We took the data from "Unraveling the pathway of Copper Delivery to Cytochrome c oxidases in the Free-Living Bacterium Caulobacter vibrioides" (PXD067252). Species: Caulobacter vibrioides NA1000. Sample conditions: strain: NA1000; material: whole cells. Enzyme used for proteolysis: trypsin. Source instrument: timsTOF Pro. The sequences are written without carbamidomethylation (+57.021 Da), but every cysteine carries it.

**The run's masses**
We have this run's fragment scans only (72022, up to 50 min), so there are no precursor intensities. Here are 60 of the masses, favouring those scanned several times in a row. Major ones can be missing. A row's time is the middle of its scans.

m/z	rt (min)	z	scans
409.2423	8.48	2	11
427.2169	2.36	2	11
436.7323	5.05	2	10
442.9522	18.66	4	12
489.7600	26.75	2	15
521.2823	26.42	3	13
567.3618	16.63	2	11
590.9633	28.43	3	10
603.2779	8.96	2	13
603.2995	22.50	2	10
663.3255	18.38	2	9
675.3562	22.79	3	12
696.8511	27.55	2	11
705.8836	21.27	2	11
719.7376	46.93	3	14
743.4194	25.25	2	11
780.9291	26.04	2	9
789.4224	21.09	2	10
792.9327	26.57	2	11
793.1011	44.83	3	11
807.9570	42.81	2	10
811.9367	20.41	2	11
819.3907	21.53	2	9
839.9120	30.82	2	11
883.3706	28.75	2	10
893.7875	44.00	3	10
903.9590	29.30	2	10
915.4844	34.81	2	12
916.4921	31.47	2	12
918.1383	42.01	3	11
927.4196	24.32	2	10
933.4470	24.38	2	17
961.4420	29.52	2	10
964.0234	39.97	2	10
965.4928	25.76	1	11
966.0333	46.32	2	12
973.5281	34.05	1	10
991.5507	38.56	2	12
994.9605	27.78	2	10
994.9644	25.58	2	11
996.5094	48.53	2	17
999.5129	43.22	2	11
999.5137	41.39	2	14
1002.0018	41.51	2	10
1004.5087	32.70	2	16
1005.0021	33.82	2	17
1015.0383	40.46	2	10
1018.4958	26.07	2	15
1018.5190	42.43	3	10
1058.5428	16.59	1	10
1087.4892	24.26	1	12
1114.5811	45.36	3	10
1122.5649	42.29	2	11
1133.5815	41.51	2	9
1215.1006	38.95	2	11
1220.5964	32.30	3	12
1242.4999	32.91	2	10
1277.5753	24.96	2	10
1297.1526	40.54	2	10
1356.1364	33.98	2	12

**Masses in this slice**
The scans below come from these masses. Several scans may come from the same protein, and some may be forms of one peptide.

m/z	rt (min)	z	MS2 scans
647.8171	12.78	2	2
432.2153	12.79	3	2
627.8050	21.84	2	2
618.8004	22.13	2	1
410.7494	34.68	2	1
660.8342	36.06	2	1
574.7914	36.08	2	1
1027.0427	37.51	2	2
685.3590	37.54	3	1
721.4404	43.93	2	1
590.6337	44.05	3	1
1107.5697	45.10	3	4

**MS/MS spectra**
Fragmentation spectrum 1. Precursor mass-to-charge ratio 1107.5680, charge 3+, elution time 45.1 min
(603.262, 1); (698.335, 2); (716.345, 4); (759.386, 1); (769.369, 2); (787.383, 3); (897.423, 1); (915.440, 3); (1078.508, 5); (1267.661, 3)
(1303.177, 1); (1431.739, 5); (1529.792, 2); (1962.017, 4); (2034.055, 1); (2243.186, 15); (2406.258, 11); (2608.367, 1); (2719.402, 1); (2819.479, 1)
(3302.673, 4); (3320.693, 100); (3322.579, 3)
Fragment assignments:
1431.739	y13
1962.017	y19
2243.186	y22
2406.258	y23
1267.661	y24(2+)
1303.177	y25(2+)
2819.479	y27
603.262	b6
716.345	b7
787.383	b8
915.440	b9
1078.508	b10
698.335	b7-H2O
769.369	b8-H2O
897.423	b9-H2O
759.386	a8
3320.693	p
Match: GLSDETLAQYPLAGGVFAVPVDVAGQPQHEVR (90%)

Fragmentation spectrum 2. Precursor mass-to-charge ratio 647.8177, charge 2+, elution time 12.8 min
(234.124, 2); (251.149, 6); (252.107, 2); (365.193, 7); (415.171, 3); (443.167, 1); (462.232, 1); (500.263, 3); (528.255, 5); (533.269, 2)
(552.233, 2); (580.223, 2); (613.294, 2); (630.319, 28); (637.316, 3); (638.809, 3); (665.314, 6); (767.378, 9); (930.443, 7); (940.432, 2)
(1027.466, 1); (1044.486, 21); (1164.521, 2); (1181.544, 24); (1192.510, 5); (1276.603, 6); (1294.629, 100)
Fragment assignments:
462.232	y4
533.269	y5
630.319	y6
767.378	y7
930.443	y8
1044.486	y9
1181.544	y10
251.149	b2
365.193	b3
528.255	b4
665.314	b5
613.294	y6-NH3
1027.466	y9-NH3
1164.521	y10-NH3
500.263	a4
637.316	a5
638.809	p-H2O(2+)
1294.629	p
252.107	internal HN
415.171	internal HNY
552.233	internal HNYH
Match: IHNYHPATGER (99%)

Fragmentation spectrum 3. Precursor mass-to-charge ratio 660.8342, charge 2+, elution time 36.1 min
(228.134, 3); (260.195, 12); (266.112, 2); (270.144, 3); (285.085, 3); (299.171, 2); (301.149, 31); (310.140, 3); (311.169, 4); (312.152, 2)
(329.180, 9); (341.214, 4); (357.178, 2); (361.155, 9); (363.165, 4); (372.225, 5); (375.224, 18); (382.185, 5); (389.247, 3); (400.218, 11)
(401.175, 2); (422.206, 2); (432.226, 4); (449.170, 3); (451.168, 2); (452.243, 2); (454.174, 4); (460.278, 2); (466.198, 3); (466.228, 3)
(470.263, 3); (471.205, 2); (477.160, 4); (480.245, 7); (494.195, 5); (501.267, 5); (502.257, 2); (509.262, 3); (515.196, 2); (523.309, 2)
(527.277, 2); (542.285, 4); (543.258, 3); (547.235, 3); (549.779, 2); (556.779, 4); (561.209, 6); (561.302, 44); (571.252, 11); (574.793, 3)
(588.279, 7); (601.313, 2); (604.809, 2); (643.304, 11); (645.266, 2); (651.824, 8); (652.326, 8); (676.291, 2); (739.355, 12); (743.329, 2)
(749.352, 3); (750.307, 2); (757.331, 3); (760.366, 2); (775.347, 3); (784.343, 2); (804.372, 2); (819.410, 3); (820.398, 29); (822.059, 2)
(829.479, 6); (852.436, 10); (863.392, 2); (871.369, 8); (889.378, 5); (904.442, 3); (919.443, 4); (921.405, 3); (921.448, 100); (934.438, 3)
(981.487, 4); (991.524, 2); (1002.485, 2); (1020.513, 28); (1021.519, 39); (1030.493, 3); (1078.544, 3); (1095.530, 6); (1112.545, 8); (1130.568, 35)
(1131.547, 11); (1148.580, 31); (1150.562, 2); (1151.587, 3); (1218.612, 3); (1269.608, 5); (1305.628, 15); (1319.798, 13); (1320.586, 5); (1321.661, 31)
Fragment assignments:
260.195	y2
375.224	y3
561.302	y4
820.398	y6
921.448	y7
1020.513	y8
1148.580	y9
574.793	y9(2+)
301.149	b3
400.218	b4
501.267	b5
760.366	b7
502.257	y8-NH3(2+)
1130.568	y9-H2O
1131.547	y9-NH3
601.313	y10-H2O(2+)
743.329	b7-NH3
372.225	a4
651.824	p-H2O(2+)
652.326	p-NH3(2+)
228.134	internal QV
299.171	internal AQV
311.169	internal QVT-H2O
329.180	internal QVT
361.155	internal VTC
547.235	internal TCVW
561.209	internal CVWD
Match: TAQVTCVWDLK (99%)

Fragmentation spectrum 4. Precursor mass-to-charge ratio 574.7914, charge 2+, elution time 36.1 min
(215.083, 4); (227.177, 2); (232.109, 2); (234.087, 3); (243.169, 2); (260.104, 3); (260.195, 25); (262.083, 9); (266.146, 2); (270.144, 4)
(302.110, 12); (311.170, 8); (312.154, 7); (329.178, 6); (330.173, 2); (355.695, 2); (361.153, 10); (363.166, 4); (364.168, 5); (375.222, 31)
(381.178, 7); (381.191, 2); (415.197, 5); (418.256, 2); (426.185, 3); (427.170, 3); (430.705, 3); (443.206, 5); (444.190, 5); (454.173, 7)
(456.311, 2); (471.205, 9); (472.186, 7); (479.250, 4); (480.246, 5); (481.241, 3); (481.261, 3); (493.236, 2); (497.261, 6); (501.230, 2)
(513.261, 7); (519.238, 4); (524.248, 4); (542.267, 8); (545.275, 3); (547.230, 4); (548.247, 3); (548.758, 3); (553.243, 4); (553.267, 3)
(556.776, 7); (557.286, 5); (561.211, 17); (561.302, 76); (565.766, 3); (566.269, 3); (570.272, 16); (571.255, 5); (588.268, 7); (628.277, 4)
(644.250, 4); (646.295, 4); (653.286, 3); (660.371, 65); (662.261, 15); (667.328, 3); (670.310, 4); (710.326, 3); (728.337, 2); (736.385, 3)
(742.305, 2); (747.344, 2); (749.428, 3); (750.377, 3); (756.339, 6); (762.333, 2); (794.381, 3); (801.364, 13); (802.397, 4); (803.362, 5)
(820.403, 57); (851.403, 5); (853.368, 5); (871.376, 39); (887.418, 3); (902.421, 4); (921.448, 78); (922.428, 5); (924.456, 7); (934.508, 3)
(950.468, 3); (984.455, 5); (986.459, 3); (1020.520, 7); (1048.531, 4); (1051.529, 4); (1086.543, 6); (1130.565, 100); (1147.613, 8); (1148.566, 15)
Compared with scan 3, the neutral mass is about 172.09 Da lighter. Shared peaks include that scan's y2, y3, y4, y6, y7 and y8. Shifted by that mass: that scan's b5 to 329.178 (b3 here).
Fragment assignments:
260.195	y2
375.222	y3
561.302	y4
660.371	y5
820.403	y6
921.448	y7
1020.520	y8
329.178	b3
243.169	y2-NH3
802.397	y6-H2O
803.362	y6-NH3
311.170	b3-H2O
312.154	b3-NH3
471.205	b4-H2O
472.186	b4-NH3
570.272	b5-H2O
571.255	b5-NH3
756.339	b6-H2O
871.376	b7-H2O
984.455	b8-H2O
566.269	p-NH3(2+)
232.109	internal CV-CO
260.104	internal CV
262.083	internal TC
361.153	internal VTC
415.197	internal WDL
547.230	internal TCVW
561.211	internal CVWD
Match: QVTCVWDLK (99%)

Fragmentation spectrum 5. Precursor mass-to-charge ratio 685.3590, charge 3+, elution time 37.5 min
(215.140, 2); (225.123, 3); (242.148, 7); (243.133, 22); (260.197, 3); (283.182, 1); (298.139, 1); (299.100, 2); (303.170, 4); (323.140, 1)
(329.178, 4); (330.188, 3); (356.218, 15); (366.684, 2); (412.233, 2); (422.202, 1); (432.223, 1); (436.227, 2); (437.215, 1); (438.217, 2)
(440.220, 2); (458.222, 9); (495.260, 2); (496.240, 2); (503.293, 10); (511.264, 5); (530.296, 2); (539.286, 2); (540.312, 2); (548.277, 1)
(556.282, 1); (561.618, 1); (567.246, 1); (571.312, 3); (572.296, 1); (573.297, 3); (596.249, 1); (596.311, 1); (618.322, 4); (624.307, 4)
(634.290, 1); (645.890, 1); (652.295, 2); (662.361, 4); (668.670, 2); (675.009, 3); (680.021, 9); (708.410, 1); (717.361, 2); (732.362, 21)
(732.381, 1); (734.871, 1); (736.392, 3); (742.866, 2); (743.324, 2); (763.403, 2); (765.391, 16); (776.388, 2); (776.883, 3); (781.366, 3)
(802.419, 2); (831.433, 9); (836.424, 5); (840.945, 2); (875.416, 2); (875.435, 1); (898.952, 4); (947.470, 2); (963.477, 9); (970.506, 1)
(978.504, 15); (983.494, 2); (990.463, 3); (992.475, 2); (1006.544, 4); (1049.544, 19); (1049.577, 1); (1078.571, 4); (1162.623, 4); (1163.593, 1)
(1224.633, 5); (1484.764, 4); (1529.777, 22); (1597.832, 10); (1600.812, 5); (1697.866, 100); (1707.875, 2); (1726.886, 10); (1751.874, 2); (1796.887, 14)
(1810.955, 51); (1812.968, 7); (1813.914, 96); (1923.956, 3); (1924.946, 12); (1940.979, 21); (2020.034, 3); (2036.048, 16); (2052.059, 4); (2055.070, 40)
Fragment assignments:
260.197	y2
990.463	y9
1529.777	y14
765.391	y14(2+)
1600.812	y15
1697.866	y16
1810.955	y17
970.506	y18(2+)
243.133	b2
356.218	b3
875.416	y8-H2O
225.123	b2-H2O
215.140	a2
540.312	internal PNVTK
Match: IELPAPNVTKPCFGGPDLK with an M+1 precursor (30%)

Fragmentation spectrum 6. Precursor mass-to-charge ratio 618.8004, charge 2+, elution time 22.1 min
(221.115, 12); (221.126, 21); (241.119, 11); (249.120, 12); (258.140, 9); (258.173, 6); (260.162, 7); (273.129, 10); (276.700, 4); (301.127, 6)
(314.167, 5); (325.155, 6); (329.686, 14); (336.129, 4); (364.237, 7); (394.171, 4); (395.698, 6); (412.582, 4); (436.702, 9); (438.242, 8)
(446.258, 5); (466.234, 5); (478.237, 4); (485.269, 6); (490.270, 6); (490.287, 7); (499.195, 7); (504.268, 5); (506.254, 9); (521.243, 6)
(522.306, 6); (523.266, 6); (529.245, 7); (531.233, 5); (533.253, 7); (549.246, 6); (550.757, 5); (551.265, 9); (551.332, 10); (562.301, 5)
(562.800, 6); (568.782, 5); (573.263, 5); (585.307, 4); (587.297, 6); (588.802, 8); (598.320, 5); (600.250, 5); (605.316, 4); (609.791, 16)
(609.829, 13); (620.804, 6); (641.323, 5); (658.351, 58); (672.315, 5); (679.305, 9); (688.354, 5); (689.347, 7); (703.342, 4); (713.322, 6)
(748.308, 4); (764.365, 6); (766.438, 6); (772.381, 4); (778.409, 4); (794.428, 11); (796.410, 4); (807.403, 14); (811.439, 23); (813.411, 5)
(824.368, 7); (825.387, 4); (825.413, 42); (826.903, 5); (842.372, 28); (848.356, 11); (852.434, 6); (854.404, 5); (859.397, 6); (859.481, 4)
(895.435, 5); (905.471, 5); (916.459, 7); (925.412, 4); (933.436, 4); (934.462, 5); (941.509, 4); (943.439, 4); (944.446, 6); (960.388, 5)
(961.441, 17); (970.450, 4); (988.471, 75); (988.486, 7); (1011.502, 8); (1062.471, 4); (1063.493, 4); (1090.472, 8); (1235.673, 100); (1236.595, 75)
Fragment assignments:
490.287	y4
605.316	y5
688.354	y6
825.413	y7
988.471	y8
249.120	b2
549.246	b4
848.356	b7
961.441	b8
1090.472	b9
258.140	y2-H2O
587.297	y5-H2O
807.403	y7-H2O
970.450	y8-H2O
394.171	b3-H2O
531.233	b4-H2O
943.439	b8-H2O
221.126	a2
609.791	p-H2O(2+)
1236.595	p
336.129	internal HT(-h2o)D
499.195	internal YHT(-h2o)D
Match: TFYHT(-h2o)DTLEK (65%) / TFYHTD(-h2o)TLEK (25%)
These differ only in where the modification sits.

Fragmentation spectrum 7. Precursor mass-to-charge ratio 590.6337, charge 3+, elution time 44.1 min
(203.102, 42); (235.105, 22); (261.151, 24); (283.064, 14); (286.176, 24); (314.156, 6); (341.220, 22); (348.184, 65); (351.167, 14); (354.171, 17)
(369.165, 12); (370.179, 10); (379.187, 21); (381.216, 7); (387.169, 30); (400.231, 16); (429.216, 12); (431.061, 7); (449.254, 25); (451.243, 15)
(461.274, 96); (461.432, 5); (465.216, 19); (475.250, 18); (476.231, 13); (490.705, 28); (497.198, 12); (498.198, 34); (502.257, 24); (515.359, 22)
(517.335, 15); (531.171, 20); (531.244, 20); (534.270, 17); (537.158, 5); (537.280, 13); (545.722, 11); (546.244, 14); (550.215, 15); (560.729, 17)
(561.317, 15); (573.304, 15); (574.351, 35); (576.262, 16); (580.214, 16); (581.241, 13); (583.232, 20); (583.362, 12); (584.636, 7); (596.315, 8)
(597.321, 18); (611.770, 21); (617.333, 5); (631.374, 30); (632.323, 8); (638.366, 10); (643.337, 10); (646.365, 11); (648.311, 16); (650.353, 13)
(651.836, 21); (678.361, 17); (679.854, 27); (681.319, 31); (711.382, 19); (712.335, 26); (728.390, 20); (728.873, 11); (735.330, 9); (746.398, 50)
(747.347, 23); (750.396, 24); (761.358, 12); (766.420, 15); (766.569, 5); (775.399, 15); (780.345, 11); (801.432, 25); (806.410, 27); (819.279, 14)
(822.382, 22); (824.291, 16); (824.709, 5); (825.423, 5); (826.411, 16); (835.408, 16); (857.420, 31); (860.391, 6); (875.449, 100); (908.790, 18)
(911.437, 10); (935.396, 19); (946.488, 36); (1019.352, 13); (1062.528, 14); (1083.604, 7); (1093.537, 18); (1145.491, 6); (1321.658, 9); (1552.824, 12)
Fragment assignments:
261.151	y2
348.184	y3
461.274	y4
574.351	y5
631.374	y6
746.398	y7
875.449	y8
946.488	y9
1321.658	y12
596.315	b5
728.390	y7-H2O
857.420	y8-H2O
429.216	y8-H2O(2+)
826.411	y15-NH3(2+)
806.410	b7-H2O
584.636	p-H2O(3+)
497.198	internal YAFD
Match: TIYAFDLAEDGLLSNK (99%)

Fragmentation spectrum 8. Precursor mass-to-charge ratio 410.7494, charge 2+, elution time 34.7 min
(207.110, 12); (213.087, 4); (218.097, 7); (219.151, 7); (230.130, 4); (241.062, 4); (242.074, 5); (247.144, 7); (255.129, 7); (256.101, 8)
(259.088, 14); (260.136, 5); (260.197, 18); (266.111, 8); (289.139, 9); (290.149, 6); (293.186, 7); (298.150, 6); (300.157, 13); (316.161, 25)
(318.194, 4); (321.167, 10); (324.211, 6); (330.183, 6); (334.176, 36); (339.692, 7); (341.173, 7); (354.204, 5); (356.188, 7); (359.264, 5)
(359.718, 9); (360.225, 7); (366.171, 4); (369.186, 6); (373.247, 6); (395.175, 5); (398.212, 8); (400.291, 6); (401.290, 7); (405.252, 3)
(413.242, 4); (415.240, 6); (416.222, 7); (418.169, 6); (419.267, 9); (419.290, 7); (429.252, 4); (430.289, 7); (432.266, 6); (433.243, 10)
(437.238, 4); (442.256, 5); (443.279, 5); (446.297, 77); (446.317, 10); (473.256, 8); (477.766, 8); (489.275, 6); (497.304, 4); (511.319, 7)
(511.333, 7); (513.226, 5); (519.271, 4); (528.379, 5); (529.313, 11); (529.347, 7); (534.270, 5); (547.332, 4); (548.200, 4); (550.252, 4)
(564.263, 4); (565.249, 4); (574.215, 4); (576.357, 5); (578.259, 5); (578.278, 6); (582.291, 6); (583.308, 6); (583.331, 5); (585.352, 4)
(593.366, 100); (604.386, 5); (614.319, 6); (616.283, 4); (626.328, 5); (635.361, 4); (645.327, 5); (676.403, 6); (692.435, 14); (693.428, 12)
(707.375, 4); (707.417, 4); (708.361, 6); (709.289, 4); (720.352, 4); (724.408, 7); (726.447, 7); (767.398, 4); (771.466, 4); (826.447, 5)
Fragment assignments:
260.197	y2
359.264	y3
446.297	y4
593.366	y5
692.435	y6
334.176	internal VFS
433.243	internal VFSV
Match: GAVFSVLK (99%)

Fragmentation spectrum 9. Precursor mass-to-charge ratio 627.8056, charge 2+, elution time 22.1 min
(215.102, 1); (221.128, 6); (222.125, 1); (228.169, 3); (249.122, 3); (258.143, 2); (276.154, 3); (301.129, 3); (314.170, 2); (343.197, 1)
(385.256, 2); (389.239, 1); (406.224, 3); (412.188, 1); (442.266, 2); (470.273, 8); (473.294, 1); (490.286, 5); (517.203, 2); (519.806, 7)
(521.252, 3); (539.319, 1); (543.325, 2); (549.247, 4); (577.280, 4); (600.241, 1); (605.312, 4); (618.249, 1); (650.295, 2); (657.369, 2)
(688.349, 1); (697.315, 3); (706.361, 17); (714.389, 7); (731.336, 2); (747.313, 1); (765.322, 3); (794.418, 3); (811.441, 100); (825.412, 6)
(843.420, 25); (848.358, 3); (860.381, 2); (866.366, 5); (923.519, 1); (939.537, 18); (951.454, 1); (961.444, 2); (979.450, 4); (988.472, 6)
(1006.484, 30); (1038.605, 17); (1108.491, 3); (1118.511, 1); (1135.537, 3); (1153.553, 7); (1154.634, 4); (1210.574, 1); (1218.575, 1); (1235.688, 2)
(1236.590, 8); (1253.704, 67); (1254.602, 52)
Fragment assignments:
276.154	y2
389.239	y3
490.286	y4
605.312	y5
706.361	y6
843.420	y7
1006.484	y8
1153.553	y9
577.280	y9(2+)
249.122	b2
412.188	b3
549.247	b4
650.295	b5
765.322	b6
866.366	b7
979.450	b8
1108.491	b9
258.143	y2-H2O
688.349	y6-H2O
825.412	y7-H2O
988.472	y8-H2O
1135.537	y9-H2O
747.313	b6-H2O
848.358	b7-H2O
961.444	b8-H2O
221.128	a2
521.252	a4
951.454	a8
1254.602	p
517.203	internal YHTD
Match: TFYHTDTLEK (99%)
Likely interfering peptide: VDVKPGNASPLR/2 at m/z 626.85, with b2 215.102, b3 314.170, y3 385.256, b4 442.266, b5 539.319, y5 543.325, y6 657.369, y7 714.389, y8 811.441, y9 939.537, y10 1038.605

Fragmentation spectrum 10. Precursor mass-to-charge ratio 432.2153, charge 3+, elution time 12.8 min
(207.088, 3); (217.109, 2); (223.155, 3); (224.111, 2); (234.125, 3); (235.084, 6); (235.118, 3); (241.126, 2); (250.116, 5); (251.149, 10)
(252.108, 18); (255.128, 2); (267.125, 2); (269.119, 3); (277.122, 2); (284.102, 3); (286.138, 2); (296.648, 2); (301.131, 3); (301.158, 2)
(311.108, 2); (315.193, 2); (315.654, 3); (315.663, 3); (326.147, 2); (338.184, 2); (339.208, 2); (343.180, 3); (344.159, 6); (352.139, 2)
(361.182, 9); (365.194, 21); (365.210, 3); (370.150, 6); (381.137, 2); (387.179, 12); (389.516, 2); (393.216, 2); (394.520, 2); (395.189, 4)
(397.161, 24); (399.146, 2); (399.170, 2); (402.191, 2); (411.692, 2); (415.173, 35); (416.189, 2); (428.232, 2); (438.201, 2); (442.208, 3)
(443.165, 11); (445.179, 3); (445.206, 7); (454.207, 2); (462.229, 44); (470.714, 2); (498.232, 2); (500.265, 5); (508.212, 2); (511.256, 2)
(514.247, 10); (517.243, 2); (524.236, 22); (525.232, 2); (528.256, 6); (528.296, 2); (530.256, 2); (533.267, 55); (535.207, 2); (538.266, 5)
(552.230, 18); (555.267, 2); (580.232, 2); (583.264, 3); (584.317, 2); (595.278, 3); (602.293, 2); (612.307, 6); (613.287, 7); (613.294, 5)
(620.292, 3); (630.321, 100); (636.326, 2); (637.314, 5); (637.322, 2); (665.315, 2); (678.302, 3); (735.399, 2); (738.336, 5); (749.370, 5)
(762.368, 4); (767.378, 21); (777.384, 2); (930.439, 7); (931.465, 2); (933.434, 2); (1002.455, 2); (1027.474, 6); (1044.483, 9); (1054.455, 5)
Same neutral mass as scan 2, at another charge and at about the same time. Shared peaks include scan 2's b4, b5, y4, y5, y6, y7, y8 and y9.
Fragment assignments:
361.182	y3
462.229	y4
533.267	y5
630.321	y6
315.663	y6(2+)
767.378	y7
930.439	y8
1044.483	y9
394.520	y10(3+)
251.149	b2
365.194	b3
528.256	b4
665.315	b5
762.368	b6
344.159	y3-NH3
445.206	y4-NH3
612.307	y6-H2O
613.294	y6-NH3
749.370	y7-H2O
223.155	a2
637.322	a5
235.118	internal HP
252.108	internal HN
301.131	internal YH
415.173	internal HNY
552.230	internal HNYH
Match: IHNYHPATGER (99%)

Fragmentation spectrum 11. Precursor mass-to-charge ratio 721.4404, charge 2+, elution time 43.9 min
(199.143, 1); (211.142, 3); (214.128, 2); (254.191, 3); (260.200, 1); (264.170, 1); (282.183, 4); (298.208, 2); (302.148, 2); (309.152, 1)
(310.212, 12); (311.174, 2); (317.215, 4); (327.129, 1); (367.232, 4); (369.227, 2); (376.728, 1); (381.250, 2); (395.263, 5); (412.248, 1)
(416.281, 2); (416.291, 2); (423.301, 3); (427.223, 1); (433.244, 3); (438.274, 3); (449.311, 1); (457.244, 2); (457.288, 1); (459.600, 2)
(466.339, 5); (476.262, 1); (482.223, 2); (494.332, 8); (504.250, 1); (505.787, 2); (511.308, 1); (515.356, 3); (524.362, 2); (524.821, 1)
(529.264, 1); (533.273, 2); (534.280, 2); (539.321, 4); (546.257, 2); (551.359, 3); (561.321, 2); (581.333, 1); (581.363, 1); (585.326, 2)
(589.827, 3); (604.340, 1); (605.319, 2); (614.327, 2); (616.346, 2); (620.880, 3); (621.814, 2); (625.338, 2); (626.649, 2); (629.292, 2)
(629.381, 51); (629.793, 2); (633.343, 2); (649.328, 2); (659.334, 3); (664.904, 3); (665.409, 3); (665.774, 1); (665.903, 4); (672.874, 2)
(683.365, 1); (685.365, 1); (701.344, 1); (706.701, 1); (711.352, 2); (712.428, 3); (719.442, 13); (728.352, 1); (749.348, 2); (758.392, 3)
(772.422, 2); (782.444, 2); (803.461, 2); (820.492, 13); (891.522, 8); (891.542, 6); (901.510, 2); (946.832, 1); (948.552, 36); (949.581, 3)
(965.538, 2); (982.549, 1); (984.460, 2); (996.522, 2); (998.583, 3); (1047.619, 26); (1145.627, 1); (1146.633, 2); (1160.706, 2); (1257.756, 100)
Fragment assignments:
260.200	y2
317.215	y3
416.291	y4
515.356	y5
719.442	y7
820.492	y8
891.522	y9
948.552	y10
1047.619	y11
1160.706	y12
1257.756	y13
629.381	y13(2+)
664.904	y14(2+)
282.183	b3
395.263	b4
494.332	b5
551.359	b6
803.461	y8-NH3
620.880	y13-NH3(2+)
264.170	b3-H2O
466.339	a5
712.428	p-H2O(2+)
199.143	internal VV
211.142	internal PI
310.212	internal PIV
367.232	internal PIVG
381.250	internal APIV
438.274	internal PIVGA
539.321	internal PIVGAT
665.409	y14(2+) iso1
Match: LAPIVGATGFVVGLK (99%)

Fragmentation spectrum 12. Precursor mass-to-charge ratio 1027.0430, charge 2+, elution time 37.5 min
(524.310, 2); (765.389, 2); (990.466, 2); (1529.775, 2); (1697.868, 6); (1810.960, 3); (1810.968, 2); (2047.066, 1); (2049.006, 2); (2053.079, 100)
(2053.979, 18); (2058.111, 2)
Fragment assignments:
990.466	y9
1529.775	y14
765.389	y14(2+)
1697.868	y16
1810.960	y17
524.310	b5
2053.079	p
Match: IELPAPNVTKPCFGGPDLK (60%)

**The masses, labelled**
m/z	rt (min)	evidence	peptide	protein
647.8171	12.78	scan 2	IHNYHPATGER	xylC
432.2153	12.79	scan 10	IHNYHPATGER	xylC
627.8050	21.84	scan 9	TFYHTDTLEK	xylC
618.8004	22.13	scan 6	TFYHT(-h2o)DTLEK (site uncertain)	xylC
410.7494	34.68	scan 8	GAVFSVLK	Membrane lipoprotein (A0A0H3CAD4)
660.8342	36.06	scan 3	TAQVTCVWDLK	xylC
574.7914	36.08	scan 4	QVTCVWDLK	xylC
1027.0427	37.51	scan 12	IELPAPNVTKPCFGGPDLK (uncertain)	xylC, if the peptide is right
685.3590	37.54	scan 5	IELPAPNVTKPCFGGPDLK with an M+1 precursor (only a guess)	xylC, if the peptide is right
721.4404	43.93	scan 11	LAPIVGATGFVVGLK	xylC
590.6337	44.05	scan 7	TIYAFDLAEDGLLSNK	xylC
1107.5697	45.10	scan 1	GLSDETLAQYPLAGGVFAVPVDVAGQPQHEVR	xylC

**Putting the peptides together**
- Scans 1, 2, 3, 4, 6, 7, 9, 10 and 11: 7 peptides of D-xylonolactone lactonase (xylC, Q9A9Z1). These scans cover residues 2-12, 36-46, 58-72, 155-180 and 256-287 of its 289 residues. Scans 5 and 12 may belong here too.